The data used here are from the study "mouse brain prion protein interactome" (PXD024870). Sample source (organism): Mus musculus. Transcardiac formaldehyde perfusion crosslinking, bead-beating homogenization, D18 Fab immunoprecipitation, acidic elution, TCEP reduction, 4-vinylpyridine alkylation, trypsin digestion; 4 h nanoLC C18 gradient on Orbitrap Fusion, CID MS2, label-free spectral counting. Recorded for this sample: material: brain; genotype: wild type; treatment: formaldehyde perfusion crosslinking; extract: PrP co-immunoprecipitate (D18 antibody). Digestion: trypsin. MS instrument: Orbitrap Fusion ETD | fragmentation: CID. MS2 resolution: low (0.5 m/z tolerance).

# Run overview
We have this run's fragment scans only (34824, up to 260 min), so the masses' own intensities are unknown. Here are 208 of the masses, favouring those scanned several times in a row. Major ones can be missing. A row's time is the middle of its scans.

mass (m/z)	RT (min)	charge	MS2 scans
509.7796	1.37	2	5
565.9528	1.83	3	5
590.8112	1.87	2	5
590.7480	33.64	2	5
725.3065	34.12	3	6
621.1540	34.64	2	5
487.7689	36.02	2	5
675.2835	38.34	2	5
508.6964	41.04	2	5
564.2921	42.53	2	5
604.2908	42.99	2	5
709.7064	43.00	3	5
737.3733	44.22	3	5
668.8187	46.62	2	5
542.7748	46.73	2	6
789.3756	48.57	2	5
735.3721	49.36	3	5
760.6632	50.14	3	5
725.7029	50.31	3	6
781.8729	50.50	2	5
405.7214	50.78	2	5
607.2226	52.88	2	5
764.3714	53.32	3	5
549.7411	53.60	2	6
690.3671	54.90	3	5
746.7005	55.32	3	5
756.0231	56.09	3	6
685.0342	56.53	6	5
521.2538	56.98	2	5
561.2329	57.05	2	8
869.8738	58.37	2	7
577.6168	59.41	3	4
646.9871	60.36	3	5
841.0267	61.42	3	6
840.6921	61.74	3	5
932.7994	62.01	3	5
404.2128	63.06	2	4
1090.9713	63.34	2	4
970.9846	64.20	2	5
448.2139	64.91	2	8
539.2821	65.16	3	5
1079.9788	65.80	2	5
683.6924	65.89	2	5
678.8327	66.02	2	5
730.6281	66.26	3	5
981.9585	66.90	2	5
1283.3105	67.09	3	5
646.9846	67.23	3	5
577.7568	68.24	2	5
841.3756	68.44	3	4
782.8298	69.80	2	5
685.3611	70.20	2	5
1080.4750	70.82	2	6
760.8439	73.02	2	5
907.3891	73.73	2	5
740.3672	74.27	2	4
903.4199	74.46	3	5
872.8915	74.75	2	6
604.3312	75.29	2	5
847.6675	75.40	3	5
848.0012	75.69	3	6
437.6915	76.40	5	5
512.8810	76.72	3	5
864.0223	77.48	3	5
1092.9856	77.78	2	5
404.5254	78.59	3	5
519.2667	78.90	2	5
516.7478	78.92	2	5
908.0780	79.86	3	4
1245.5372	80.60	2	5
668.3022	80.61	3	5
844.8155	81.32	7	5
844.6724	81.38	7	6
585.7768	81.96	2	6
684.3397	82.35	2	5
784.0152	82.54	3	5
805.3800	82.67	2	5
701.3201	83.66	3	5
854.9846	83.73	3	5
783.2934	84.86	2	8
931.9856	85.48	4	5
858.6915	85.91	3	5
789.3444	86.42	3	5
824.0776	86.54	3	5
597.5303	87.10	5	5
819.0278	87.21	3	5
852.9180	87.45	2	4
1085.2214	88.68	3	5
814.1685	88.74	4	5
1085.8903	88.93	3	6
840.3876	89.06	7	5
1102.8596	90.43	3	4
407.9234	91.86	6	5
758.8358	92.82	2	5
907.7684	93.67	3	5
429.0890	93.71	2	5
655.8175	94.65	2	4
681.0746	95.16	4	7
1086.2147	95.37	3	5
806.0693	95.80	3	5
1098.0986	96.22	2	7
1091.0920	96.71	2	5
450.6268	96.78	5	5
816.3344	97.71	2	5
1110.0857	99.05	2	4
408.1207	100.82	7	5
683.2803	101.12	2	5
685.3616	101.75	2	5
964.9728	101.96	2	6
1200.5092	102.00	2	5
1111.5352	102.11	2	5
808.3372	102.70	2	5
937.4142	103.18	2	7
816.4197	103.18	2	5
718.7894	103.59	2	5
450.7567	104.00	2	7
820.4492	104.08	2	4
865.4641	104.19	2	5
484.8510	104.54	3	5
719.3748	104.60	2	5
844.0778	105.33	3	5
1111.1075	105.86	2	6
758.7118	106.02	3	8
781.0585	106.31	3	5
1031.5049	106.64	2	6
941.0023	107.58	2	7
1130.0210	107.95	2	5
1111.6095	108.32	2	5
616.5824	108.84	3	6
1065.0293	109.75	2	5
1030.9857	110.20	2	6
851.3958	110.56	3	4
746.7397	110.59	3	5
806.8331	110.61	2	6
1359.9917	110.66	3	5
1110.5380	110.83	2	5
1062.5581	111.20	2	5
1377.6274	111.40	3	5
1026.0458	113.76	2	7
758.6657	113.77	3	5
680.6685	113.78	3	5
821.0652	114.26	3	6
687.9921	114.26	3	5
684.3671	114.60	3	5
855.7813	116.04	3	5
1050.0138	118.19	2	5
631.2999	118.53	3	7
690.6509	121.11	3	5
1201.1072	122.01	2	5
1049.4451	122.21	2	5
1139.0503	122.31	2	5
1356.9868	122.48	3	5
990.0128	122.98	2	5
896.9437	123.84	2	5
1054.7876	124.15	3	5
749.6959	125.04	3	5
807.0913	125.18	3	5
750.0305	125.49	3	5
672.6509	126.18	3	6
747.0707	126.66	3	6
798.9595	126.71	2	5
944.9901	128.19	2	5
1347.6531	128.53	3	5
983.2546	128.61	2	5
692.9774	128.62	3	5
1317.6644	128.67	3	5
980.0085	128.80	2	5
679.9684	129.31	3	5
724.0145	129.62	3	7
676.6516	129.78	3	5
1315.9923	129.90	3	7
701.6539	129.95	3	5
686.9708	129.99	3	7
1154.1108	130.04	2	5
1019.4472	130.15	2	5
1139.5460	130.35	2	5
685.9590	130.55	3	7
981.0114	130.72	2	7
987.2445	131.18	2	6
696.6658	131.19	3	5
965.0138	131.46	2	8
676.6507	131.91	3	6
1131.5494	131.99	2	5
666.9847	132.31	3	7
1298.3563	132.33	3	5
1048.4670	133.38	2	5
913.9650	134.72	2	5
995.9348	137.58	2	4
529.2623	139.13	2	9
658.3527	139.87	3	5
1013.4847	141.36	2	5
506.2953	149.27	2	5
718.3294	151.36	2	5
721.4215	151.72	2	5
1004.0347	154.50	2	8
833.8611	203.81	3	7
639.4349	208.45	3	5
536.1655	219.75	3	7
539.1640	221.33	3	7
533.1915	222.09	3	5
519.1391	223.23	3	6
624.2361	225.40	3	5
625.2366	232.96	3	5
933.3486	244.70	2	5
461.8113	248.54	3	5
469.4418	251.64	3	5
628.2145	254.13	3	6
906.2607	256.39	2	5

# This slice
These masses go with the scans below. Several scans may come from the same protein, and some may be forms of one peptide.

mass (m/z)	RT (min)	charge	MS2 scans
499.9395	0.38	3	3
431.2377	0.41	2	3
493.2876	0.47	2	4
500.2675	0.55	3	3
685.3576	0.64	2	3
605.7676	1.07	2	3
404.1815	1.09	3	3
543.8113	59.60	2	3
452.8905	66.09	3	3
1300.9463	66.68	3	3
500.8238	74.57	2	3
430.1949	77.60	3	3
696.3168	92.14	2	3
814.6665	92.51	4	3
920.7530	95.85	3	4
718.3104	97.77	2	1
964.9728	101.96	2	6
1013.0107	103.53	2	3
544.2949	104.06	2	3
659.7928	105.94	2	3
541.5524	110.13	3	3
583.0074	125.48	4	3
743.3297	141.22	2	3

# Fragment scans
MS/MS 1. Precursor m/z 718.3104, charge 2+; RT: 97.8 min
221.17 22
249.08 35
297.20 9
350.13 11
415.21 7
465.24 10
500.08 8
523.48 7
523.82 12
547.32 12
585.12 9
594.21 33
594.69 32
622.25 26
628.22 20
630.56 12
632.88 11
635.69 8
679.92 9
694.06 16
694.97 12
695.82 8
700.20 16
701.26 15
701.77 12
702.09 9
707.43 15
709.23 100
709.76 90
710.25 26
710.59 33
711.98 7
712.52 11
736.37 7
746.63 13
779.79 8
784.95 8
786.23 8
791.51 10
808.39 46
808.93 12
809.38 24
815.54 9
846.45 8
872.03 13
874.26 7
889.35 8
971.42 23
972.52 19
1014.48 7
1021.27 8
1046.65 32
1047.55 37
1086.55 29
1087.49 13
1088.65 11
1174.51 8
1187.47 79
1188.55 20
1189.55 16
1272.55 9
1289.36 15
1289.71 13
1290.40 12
Best hit: TFTDYNM(+15.99)DWVK (0.99)
From: Immunoglobulin heavy variable V1-18 (Ighv1-18, A0A0A6YXN4)
Fragment matches: 547.32: y(4), 808.39: y(6), 971.42: y(7), 1086.55: y(8), 1187.47: y(9), 594.21: y(9)²⁺, 249.08: b(2), 350.13: b(3), 465.24: b(4), 628.22: b(5), 889.35: b(7), 1289.36: b(10), 415.21: y(3)-NH3, 1272.55: b(10)-NH3, 221.17: a(2), 709.23: precursor-H2O²⁺, 1087.49: y(8) isotope, 1188.55: y(9) isotope

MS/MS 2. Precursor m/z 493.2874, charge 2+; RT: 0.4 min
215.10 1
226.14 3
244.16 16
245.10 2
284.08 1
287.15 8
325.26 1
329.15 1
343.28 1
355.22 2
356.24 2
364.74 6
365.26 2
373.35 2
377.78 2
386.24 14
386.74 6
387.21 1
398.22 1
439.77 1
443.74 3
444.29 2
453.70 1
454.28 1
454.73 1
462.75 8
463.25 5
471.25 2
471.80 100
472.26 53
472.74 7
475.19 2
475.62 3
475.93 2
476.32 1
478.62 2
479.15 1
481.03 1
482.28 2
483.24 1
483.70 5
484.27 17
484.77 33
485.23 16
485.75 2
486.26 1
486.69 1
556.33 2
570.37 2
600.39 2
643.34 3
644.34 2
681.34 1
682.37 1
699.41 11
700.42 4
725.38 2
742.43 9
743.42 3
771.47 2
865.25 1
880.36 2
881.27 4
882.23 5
Best hit: QEKKEVPK (0.98)
From: Proteasome activator complex subunit 2 (Psme2, P97372)
Fragment matches: 244.16: y(2), 472.26: y(4), 364.74: y(6)²⁺, 386.24: b(3), 643.34: b(5), 742.43: b(6), 226.14: y(2)-H2O, 725.38: b(6)-NH3, 484.77: precursor-H2O²⁺, 743.42: b(6) isotope

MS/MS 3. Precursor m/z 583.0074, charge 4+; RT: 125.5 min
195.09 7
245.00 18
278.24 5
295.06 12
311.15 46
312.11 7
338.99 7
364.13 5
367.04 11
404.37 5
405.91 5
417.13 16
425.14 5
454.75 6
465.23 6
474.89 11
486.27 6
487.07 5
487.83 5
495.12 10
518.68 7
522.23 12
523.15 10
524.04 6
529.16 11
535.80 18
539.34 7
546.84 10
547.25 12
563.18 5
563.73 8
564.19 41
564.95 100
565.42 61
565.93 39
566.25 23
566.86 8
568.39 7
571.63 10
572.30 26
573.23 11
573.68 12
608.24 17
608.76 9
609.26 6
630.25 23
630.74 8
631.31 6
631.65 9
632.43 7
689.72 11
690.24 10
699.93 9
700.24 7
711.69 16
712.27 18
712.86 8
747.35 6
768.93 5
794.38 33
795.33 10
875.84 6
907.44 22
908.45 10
Best hit: none found

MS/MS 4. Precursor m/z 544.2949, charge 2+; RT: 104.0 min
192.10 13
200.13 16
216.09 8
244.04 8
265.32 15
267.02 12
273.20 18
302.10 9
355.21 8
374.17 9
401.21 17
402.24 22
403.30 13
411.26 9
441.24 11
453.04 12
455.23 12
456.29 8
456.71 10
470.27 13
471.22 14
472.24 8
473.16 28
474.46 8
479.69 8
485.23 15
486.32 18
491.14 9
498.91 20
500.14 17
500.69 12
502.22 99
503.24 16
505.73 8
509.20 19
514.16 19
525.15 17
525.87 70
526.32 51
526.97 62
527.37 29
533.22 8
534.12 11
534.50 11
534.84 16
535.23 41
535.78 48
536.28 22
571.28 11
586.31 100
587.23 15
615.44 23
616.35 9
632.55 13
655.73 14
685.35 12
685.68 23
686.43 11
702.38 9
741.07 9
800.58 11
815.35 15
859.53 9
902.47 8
Best hit: (+42.01)-MLDALVLDR (0.99)
From: Transient receptor potential cation channel subfamily M member 1 (Trpm1, Q2TV84) (or a close relative)
Fragment matches: 502.22: y(4), 615.44: y(5), 402.24: b(3), 473.16: b(4), 586.31: b(5), 685.35: b(6), 273.20: y(2)-NH3, 455.23: b(4)-H2O, 374.17: a(3), 535.78: precursor-H2O²⁺, 503.24: y(4) isotope, 587.23: b(5) isotope, 616.35: y(5) isotope

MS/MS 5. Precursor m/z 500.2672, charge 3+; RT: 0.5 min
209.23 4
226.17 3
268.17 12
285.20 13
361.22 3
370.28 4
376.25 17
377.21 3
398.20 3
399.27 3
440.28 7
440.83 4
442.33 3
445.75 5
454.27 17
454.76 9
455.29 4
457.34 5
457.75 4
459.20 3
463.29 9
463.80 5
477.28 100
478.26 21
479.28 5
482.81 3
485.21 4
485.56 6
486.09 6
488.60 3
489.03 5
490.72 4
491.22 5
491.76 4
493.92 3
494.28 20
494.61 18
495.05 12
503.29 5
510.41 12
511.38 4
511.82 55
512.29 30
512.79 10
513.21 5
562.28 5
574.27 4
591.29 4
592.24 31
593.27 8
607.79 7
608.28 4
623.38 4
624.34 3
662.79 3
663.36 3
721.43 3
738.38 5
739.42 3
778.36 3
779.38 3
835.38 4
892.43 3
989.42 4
Best hit: KRPKPGGWN(+0.98)TGGSR (0.99)
From: Major prion protein (Prnp, P04925)
Fragment matches: 376.25: y(4), 477.28: y(5), 592.24: y(6), 778.36: y(7), 835.38: y(8), 892.43: y(9), 989.42: y(10), 285.20: b(2), 510.41: b(4), 721.43: b(7), 361.22: b(7)²⁺, 454.27: b(8)²⁺, 511.82: b(9)²⁺, 574.27: y(6)-H2O, 268.17: b(2)-NH3, 494.28: precursor-H2O³⁺, 377.21: y(4) isotope, 478.26: y(5) isotope, 511.38: b(4) isotope, 593.27: y(6) isotope

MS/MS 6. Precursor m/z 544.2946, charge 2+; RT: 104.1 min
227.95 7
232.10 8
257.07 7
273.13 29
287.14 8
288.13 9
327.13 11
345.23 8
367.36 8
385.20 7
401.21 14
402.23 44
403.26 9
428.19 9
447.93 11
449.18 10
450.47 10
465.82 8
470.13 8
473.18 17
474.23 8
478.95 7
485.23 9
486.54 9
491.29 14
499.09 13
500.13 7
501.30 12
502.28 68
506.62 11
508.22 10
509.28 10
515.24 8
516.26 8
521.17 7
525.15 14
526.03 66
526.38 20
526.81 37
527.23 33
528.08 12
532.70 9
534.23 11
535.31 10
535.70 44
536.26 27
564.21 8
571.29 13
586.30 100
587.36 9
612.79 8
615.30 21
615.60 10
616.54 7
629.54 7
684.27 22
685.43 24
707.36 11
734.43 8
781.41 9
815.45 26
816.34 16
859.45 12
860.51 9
Same precursor as scan 4 and at about the same time. Shared peaks include scan 4's b(3), b(4), b(5), b(6), y(4) and y(5).
Best hit: (+42.01)-MLDALVLDR (0.98)
From: Transient receptor potential cation channel subfamily M member 1 (Trpm1, Q2TV84) (or a close relative)
Fragment matches: 403.26: y(3), 502.28: y(4), 615.30: y(5), 401.21: y(7)²⁺, 287.14: b(2), 402.23: b(3), 473.18: b(4), 586.30: b(5), 685.43: b(6), 273.13: y(2)-NH3, 385.20: y(3)-H2O, 485.23: y(4)-NH3, 535.70: precursor-H2O²⁺, 587.36: b(5) isotope

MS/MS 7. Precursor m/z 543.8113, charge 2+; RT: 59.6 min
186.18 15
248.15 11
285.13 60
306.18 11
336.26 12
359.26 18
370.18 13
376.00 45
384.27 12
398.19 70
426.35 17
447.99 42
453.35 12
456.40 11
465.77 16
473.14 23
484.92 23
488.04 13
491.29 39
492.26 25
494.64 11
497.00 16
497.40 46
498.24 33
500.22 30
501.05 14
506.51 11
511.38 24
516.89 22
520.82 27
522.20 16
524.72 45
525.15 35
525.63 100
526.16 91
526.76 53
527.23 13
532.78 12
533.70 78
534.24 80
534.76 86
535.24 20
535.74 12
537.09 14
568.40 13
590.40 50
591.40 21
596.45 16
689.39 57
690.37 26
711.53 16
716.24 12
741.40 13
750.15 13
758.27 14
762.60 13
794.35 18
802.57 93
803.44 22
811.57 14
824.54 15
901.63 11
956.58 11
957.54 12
Best hit: ANVIVVDTQK (0.99)
From: Long-chain-fatty-acid--CoA ligase ACSBG1 (Acsbg1, Q99PU5)
Fragment matches: 376.00: y(3), 491.29: y(4), 590.40: y(5), 689.39: y(6), 802.57: y(7), 901.63: y(8), 186.18: b(2), 285.13: b(3), 398.19: b(4), 497.40: b(5), 596.45: b(6), 711.53: b(7), 359.26: y(3)-NH3, 370.18: a(4), 534.76: precursor-H2O²⁺, 591.40: y(5) isotope, 690.37: y(6) isotope, 803.44: y(7) isotope

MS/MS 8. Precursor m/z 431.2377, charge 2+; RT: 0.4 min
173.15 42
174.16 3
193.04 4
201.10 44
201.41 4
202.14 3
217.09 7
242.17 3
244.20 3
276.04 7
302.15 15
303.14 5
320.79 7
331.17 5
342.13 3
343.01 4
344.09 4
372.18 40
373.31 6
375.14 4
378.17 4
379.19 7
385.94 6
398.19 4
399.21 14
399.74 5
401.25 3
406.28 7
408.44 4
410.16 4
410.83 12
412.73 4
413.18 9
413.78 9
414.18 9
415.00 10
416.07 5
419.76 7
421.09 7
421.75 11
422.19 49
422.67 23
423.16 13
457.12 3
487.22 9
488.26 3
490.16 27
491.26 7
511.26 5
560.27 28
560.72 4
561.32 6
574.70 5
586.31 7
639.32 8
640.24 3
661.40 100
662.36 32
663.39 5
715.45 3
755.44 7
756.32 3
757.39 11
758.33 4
Best hit: EATSTKPK (0.40); else something else (0.60)
From: Laminin subunit alpha-3 (Lama3, Q61789), if the peptide is right
Fragment matches: 244.20: y(2), 372.18: y(3), 560.27: y(5), 661.40: y(6), 201.10: b(2), 302.15: b(3), 490.16: b(5), 173.15: a(2), 422.19: precursor-H2O²⁺, 373.31: y(3) isotope, 491.26: b(5) isotope, 662.36: y(6) isotope

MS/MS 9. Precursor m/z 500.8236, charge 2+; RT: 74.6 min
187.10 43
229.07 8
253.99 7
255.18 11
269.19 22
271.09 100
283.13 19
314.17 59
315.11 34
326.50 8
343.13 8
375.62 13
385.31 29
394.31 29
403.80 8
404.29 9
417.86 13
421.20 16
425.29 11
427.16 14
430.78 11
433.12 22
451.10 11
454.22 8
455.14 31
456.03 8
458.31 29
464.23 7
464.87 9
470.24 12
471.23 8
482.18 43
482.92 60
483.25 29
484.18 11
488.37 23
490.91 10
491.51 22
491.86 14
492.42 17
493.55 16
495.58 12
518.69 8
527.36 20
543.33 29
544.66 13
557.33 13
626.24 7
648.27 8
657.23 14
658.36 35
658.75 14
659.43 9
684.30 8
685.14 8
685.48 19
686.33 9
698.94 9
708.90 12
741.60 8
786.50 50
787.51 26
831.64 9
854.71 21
Best hit: TLKDVIALK (0.98)
From: Contactin-associated protein-like 2 (Cntnap2, Q9CPW0)
Fragment matches: 543.33: y(5), 658.36: y(6), 786.50: y(7), 343.13: b(3), 458.31: b(4), 557.33: b(5), 741.60: b(7), 854.71: b(8), 187.10: a(2), 491.86: precursor-H2O²⁺, 787.51: y(7) isotope

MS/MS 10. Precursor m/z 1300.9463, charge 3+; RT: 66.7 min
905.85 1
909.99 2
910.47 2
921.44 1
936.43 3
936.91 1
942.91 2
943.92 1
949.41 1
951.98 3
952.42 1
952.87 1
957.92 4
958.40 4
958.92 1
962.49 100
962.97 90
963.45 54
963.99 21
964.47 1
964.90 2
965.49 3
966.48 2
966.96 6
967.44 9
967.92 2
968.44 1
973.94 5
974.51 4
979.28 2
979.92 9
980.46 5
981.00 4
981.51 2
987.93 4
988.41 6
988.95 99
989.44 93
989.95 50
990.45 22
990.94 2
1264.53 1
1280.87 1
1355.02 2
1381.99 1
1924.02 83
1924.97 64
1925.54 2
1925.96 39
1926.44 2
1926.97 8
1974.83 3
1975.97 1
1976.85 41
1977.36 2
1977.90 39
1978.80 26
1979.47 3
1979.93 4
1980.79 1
Best hit: unknown

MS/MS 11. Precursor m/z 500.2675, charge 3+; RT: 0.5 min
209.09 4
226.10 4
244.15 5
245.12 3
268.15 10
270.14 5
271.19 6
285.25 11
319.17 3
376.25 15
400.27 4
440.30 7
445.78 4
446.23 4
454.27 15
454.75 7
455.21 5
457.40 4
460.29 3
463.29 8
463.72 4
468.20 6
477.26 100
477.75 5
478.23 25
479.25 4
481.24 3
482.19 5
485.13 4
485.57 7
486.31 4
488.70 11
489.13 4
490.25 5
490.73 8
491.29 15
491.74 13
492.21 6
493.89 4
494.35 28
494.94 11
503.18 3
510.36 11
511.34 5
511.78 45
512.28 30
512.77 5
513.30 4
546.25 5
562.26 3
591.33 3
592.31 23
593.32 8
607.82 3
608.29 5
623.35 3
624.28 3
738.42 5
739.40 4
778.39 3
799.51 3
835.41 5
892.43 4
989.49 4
The same precursor as scan 5 and at about the same time. The peaks in common include scan 5's b(9)²⁺, y(4), y(5), y(6), y(7), y(8), y(9) and y(10).
Best hit: KRPKPGGWN(+0.98)TGGSR (0.98)
From: Major prion protein (Prnp, P04925)
Fragment matches: 319.17: y(3), 376.25: y(4), 477.26: y(5), 592.31: y(6), 778.39: y(7), 835.41: y(8), 892.43: y(9), 989.49: y(10), 607.82: y(12)²⁺, 285.25: b(2), 510.36: b(4), 454.27: b(8)²⁺, 511.78: b(9)²⁺, 244.15: y(2)-H2O, 460.29: y(5)-NH3, 268.15: b(2)-NH3, 494.35: precursor-H2O³⁺, 511.34: b(4) isotope, 593.32: y(6) isotope

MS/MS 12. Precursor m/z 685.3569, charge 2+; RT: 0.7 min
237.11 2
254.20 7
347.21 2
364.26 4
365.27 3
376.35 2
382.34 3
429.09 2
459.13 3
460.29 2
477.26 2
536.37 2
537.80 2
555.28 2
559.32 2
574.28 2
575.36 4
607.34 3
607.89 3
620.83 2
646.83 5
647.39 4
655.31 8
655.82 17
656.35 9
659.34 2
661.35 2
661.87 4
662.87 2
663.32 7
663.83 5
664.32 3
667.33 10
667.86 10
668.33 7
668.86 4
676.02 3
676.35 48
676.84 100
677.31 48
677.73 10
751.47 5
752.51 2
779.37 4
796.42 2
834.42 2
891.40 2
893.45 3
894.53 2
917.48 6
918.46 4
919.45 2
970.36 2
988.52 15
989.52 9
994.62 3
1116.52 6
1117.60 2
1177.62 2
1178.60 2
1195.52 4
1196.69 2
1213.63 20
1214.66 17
Best hit: RPKPGGWNTGGSR (0.99)
From: Major prion protein (Prnp, P04925)
Fragment matches: 477.26: y(5), 834.42: y(8), 988.52: y(10), 1116.52: y(11), 1213.63: y(12), 607.34: y(12)²⁺, 254.20: b(2), 382.34: b(3), 536.37: b(5), 779.37: b(7), 893.45: b(8), 994.62: b(9), 970.36: y(10)-H2O, 364.26: b(3)-H2O, 575.36: b(6)-H2O, 751.47: a(7), 676.84: precursor-H2O²⁺, 894.53: b(8) isotope, 989.52: y(10) isotope, 1117.60: y(11) isotope, 1214.66: y(12) isotope

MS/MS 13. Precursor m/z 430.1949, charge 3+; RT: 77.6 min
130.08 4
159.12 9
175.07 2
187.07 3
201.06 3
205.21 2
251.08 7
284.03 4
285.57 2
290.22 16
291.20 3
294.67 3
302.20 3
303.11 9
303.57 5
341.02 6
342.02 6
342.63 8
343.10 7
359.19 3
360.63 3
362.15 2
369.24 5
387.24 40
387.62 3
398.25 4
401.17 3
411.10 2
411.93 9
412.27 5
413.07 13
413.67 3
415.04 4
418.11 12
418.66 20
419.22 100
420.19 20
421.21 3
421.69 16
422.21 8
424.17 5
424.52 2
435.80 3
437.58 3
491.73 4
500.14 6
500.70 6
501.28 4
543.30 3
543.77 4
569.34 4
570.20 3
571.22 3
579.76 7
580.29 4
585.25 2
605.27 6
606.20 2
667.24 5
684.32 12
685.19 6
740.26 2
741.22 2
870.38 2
Best hit: EPVQDDSDLDR (0.95)
From: Cytoplasmic dynein 1 intermediate chain 1 (Dync1i1, O88485)
Fragment matches: 175.07: y(1), 290.22: y(2), 605.27: y(5), 303.11: y(5)²⁺, 418.66: y(7)²⁺, 580.29: y(10)²⁺, 569.34: b(5), 684.32: b(6), 342.63: b(6)²⁺, 606.20: y(5) isotope, 685.19: b(6) isotope

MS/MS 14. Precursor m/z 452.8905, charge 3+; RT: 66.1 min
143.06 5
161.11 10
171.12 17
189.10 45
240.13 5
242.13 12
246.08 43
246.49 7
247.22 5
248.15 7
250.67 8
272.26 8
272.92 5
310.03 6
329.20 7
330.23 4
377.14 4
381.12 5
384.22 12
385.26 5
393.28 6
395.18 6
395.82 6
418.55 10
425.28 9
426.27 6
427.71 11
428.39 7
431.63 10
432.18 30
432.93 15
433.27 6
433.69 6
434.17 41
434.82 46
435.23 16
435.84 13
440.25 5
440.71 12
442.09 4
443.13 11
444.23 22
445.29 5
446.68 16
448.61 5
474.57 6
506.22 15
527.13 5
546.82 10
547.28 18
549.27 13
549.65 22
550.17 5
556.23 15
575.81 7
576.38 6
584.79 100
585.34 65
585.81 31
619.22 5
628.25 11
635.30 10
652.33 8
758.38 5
Best hit: TSGVFLM(+15.99)QTSGGR (0.35); else something else (0.65)
From: ENSMUSG00000073645 protein (BC025933, Q8R391), if the peptide is right
Fragment matches: 556.23: y(10)²⁺, 584.79: y(11)²⁺, 628.25: y(12)²⁺, 189.10: b(2), 246.08: b(3), 440.71: b(8)²⁺, 171.12: b(2)-H2O, 161.11: a(2)

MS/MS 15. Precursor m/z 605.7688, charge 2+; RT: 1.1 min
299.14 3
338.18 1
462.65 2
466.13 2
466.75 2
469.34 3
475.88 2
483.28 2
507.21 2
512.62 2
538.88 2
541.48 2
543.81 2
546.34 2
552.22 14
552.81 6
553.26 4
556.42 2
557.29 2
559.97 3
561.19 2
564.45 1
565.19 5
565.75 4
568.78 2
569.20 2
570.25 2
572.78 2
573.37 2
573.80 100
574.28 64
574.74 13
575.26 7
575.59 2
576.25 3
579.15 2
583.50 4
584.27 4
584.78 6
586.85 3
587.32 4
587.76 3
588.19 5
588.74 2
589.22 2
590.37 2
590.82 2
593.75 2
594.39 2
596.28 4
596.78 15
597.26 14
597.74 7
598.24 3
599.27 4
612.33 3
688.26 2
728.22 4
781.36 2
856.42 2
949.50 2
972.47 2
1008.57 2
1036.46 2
Best hit: YYRENM(+15.99)YR (0.90)
From: Major prion protein (Prnp, P04925)
Fragment matches: 599.27: y(4), 728.22: y(5), 612.33: b(4), 1036.46: b(7), 856.42: b(6)-NH3, 299.14: a(2), 584.27: a(4), 596.78: precursor-H2O²⁺

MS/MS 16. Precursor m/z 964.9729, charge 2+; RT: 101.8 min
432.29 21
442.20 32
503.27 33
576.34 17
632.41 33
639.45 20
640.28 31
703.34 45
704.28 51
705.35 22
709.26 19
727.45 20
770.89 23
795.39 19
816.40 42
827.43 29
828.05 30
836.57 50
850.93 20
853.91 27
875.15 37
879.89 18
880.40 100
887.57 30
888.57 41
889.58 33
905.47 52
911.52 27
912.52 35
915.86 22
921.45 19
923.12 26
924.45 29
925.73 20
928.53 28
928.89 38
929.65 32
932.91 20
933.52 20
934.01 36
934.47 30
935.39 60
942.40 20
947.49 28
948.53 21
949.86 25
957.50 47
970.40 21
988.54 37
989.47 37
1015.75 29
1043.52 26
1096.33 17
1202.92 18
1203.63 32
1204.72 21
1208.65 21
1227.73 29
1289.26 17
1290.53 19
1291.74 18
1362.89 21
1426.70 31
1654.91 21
Best hit: no reliable match

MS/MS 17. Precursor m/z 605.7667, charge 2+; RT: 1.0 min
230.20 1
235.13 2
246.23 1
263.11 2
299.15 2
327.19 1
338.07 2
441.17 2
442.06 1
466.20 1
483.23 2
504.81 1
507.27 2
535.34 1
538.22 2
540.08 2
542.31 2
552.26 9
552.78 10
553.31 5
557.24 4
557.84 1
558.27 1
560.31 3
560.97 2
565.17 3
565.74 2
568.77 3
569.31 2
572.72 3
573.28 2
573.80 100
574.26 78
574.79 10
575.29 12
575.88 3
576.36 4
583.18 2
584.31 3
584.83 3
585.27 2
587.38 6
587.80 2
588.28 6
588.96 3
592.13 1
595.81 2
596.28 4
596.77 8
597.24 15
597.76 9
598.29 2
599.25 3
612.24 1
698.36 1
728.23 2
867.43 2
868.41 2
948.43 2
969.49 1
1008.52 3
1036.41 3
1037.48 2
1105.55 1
Best hit: YYRENM(+15.99)YR (0.90)
From: Major prion protein (Prnp, P04925)
Fragment matches: 599.25: y(4), 483.23: b(3), 1036.41: b(7), 867.43: y(6)-NH3, 299.15: a(2), 584.31: a(4), 1008.52: a(7), 596.77: precursor-H2O²⁺, 868.41: y(6)-NH3 isotope, 1037.48: b(7) isotope

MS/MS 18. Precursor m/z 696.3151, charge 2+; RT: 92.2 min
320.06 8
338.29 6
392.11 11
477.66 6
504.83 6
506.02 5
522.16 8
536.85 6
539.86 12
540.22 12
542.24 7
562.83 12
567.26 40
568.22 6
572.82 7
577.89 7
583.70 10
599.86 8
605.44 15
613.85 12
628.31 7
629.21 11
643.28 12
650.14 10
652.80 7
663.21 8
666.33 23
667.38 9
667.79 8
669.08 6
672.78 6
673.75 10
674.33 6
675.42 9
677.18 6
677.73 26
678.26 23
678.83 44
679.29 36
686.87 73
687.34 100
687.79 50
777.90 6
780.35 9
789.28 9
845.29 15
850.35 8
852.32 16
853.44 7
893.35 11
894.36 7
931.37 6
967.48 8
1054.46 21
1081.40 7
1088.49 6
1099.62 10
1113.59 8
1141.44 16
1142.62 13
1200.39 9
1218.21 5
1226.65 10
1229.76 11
Best hit: YSSSDWVTQYR (0.99)
From: Contactin-associated protein-like 2 (Cntnap2, Q9CPW0)
Fragment matches: 567.26: y(4), 666.33: y(5), 852.32: y(6), 967.48: y(7), 1141.44: y(9), 540.22: b(5), 320.06: b(3)-H2O, 522.16: b(5)-H2O, 1200.39: b(10)-NH3, 1054.46: y(8) or b(9), 687.34: precursor-H2O²⁺, 568.22: y(4) isotope, 667.38: y(5) isotope, 853.44: y(6) isotope, 1142.62: y(9) isotope

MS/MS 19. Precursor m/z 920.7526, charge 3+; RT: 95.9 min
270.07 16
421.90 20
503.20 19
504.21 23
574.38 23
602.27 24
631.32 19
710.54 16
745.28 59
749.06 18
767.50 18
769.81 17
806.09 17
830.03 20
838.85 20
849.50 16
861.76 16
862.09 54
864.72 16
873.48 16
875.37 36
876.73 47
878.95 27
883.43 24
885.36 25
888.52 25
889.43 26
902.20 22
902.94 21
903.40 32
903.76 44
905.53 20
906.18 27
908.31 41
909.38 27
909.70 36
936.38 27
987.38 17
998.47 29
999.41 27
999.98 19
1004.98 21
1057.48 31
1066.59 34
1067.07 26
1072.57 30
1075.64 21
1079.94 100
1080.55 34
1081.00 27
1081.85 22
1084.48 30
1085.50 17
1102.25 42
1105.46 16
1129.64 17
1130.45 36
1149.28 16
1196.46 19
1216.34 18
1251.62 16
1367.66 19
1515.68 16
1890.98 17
Best hit: YPNQVYYRPVDQYSNQNNFVHD (0.90)
From: Major prion protein (Prnp, P04925)
Fragment matches: 631.32: y(5), 745.28: y(6), 873.48: y(7), 987.38: y(8), 838.85: y(14)²⁺, 998.47: y(16)²⁺, 1079.94: y(17)²⁺, 1129.64: y(18)²⁺, 503.20: b(4), 602.27: b(5), 1084.48: b(8), 1196.46: b(19)²⁺, 876.73: b(21)³⁺, 830.03: y(14)-H2O²⁺, 1066.59: b(8)-H2O, 574.38: a(5), 1085.50: b(8) isotope

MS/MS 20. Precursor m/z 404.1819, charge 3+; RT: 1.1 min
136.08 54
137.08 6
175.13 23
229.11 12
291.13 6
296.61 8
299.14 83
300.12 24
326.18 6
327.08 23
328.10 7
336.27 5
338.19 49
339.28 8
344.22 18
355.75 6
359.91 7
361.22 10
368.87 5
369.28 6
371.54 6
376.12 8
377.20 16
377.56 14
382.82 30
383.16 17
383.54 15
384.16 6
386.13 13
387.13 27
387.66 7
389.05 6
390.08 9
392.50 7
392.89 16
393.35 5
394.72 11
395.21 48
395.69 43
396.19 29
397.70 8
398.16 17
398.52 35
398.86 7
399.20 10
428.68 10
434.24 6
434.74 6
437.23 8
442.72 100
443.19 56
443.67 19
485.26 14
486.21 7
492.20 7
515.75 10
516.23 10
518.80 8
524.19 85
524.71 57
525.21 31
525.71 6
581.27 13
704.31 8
Best hit: YYRENM(+15.99)YR (0.99)
From: Major prion protein (Prnp, P04925)
Fragment matches: 175.13: y(1), 338.19: y(2), 485.26: y(3), 442.72: y(6)²⁺, 524.19: y(7)²⁺, 327.08: b(2), 437.23: b(6)²⁺, 518.80: b(7)²⁺, 299.14: a(2), 398.52: precursor-H2O³⁺, 136.08: immonium Y

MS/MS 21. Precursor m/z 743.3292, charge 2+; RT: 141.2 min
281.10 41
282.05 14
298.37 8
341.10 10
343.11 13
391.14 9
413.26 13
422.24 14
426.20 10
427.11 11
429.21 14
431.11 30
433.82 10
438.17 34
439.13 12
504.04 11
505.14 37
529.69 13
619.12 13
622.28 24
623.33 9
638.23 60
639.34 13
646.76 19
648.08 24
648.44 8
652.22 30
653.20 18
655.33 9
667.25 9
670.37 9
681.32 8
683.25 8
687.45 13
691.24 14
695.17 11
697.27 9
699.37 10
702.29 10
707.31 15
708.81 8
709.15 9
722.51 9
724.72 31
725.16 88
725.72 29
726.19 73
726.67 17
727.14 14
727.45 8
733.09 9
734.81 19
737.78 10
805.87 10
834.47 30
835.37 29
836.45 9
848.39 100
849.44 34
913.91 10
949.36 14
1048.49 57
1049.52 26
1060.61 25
Best hit: none found

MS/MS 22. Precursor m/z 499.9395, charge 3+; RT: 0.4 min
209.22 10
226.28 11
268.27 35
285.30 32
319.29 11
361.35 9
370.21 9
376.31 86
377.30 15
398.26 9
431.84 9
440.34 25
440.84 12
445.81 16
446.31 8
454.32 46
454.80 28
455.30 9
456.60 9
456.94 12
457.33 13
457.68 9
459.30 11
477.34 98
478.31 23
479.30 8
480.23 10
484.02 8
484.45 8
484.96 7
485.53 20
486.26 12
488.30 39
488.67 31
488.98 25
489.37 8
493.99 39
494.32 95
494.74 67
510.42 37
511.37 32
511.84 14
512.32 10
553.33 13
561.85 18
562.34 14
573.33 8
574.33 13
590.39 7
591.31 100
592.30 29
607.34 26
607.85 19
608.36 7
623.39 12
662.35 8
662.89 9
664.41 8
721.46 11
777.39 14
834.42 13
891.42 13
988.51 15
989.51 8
Against scan 5, this peptide measures about 0.98 Da lighter. The peaks in common include scan 5's b(2), b(4), b(7), b(7)²⁺, b(8)²⁺, y(4) and y(5).
Best hit: KRPKPGGWNTGGSR (0.99)
From: Major prion protein (Prnp, P04925)
Fragment matches: 319.29: y(3), 376.31: y(4), 477.34: y(5), 591.31: y(6), 777.39: y(7), 834.42: y(8), 891.42: y(9), 446.31: y(9)²⁺, 988.51: y(10), 494.74: y(10)²⁺, 285.30: b(2), 510.42: b(4), 664.41: b(6), 721.46: b(7), 361.35: b(7)²⁺, 454.32: b(8)²⁺, 561.85: b(10)²⁺, 662.35: b(13)²⁺, 459.30: y(5)-H2O, 573.33: y(6)-H2O, 574.33: y(6)-NH3, 268.27: b(2)-NH3, 607.34: y(12)²⁺ or b(5), 494.32: precursor-H2O³⁺, 377.30: y(4) isotope, 478.31: y(5) isotope, 592.30: y(6) isotope, 989.51: y(10) isotope

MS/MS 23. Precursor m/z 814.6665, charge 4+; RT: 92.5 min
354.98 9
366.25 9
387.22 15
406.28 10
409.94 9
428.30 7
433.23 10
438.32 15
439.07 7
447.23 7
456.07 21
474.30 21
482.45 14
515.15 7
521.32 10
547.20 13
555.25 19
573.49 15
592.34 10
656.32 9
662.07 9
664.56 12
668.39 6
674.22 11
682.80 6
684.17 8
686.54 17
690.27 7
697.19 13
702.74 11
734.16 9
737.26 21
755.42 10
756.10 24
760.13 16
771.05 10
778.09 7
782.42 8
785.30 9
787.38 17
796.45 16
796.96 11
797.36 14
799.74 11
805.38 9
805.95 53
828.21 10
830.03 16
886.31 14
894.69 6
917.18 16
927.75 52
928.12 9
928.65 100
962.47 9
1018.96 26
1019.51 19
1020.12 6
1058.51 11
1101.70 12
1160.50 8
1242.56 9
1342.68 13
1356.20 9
Best hit: M(+15.99)YPFQIHSIALSTFASLIGPFGGFFASGFK as its M+1 isotope (0.90)
From: Phosphatidate cytidylyltransferase 2 (Cds2, Q99L43)
Fragment matches: 438.32: y(4), 656.32: y(6), 555.25: b(4), 796.45: b(6), 962.47: b(17)²⁺, 1018.96: b(18)²⁺, 1160.50: b(21)-H2O²⁺

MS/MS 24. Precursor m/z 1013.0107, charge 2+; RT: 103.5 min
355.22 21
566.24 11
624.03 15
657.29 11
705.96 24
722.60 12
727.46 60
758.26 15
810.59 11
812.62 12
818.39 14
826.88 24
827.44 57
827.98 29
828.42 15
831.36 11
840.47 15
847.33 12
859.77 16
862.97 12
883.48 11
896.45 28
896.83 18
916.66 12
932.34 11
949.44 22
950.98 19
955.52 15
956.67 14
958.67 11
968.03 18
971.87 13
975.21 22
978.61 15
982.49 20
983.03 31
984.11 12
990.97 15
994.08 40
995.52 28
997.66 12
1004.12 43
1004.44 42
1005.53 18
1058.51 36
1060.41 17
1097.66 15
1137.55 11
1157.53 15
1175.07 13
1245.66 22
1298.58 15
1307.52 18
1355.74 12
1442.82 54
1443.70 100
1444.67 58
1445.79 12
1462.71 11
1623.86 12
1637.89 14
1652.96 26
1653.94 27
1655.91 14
Best hit: AETAPLPTSVDDTPEVLNR (0.90)
From: Phosphatidate cytidylyltransferase 2 (Cds2, Q99L43)
Fragment matches: 727.46: y(6), 1058.51: y(9), 1157.53: y(10), 1442.82: y(13), 1652.96: y(15), 826.88: y(15)²⁺, 1298.58: b(13), 1623.86: b(16), 355.22: b(4)-H2O, 949.44: b(10)-H2O, 1004.12: precursor-H2O²⁺, 1653.94: y(15) isotope

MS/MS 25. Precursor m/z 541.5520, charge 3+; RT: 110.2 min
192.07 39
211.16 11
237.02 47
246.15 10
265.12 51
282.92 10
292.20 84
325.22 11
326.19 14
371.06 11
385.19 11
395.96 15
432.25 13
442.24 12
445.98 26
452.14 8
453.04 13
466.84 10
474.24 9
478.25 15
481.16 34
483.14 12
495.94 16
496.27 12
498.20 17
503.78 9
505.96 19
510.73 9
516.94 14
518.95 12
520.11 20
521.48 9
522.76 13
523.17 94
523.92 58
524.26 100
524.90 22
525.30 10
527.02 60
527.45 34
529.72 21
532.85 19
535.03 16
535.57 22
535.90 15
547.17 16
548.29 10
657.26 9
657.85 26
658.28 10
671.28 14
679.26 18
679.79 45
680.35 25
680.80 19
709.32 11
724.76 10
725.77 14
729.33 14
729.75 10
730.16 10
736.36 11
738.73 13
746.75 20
Best hit: no peptide assigned

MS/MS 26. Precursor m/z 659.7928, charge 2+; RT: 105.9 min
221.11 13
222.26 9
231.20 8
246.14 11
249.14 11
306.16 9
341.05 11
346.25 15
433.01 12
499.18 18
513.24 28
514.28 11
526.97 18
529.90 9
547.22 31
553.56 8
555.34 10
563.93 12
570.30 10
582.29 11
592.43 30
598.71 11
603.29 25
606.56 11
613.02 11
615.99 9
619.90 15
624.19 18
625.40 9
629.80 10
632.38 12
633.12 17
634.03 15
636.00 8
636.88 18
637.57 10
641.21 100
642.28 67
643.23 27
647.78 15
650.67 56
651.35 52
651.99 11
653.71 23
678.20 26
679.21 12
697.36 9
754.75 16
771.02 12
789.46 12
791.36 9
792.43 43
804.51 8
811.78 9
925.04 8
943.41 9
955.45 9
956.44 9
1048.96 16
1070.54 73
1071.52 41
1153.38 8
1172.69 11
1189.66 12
Best hit: FTDYNMDWVK (0.99)
From: Immunoglobulin heavy variable V1-18 (Ighv1-18, A0A0A6YXN4)
Fragment matches: 246.14: y(2), 547.22: y(4), 678.20: y(5), 792.43: y(6), 955.45: y(7), 1070.54: y(8), 249.14: b(2), 641.21: b(5), 231.20: b(2)-H2O, 624.19: b(5)-NH3, 221.11: a(2), 499.18: a(4), 526.97: b(4) or y(8)-H2O²⁺, 650.67: precursor-H2O²⁺, 679.21: y(5) isotope, 1071.52: y(8) isotope

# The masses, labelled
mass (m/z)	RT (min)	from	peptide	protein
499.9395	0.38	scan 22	KRPKPGGWNTGGSR	Prnp
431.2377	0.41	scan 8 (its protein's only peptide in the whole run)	EATSTKPK (only a guess)	Lama3, if the peptide is right (rests on one peptide)
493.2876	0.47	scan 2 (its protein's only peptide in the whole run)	QEKKEVPK	Psme2 (rests on one peptide)
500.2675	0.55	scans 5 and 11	KRPKPGGWN(+0.98)TGGSR	Prnp
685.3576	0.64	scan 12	RPKPGGWNTGGSR	Prnp
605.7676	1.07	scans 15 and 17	YYRENM(+15.99)YR	Prnp
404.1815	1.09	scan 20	YYRENM(+15.99)YR	Prnp
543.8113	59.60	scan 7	ANVIVVDTQK	Acsbg1
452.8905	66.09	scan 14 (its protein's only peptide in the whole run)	TSGVFLM(+15.99)QTSGGR (only a guess)	ENSMUSG00000073645 protein (Q8R391), if the peptide is right (rests on one peptide)
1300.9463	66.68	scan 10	unknown	-
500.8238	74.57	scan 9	TLKDVIALK	Cntnap2
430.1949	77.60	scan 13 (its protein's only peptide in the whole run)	EPVQDDSDLDR	Dync1i1 (rests on one peptide)
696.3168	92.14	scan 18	YSSSDWVTQYR	Cntnap2
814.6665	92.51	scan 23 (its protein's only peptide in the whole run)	M(+15.99)YPFQIHSIALSTFASLIGPFGGFFASGFK as its M+1 isotope	Cds2 (rests on one peptide)
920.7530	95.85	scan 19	YPNQVYYRPVDQYSNQNNFVHD	Prnp
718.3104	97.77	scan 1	TFTDYNM(+15.99)DWVK	Ighv1-18
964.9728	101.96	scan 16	unknown	-
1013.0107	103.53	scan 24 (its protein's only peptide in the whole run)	AETAPLPTSVDDTPEVLNR	Cds2 (rests on one peptide)
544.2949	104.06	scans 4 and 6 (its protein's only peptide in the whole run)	(+42.01)-MLDALVLDR	Trpm1 (or a close relative) (rests on one peptide)
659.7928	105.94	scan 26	FTDYNMDWVK	Ighv1-18
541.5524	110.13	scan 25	unknown	-
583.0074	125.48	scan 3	unknown	-
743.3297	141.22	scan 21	unknown	-

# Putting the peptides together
- Scans 1 and 26: 2 peptides of Immunoglobulin heavy variable V1-18 (Ighv1-18, A0A0A6YXN4). These scans cover residues 47-57 of its 117 residues.
- Scans 5, 11, 12, 15, 17, 19, 20 and 22: 4 peptides of Major prion protein (Prnp, P04925). These scans cover residues 24-37 and 148-177 of its 254 residues.
- Scans 9 and 18: 2 peptides of Contactin-associated protein-like 2 (Cntnap2, Q9CPW0). These scans cover residues 104-114 and 207-215 of its 1332 residues.
- Scans 23 and 24: 2 peptides of Phosphatidate cytidylyltransferase 2 (Cds2, Q99L43). These scans cover residues 38-56 and 331-360 of its 444 residues.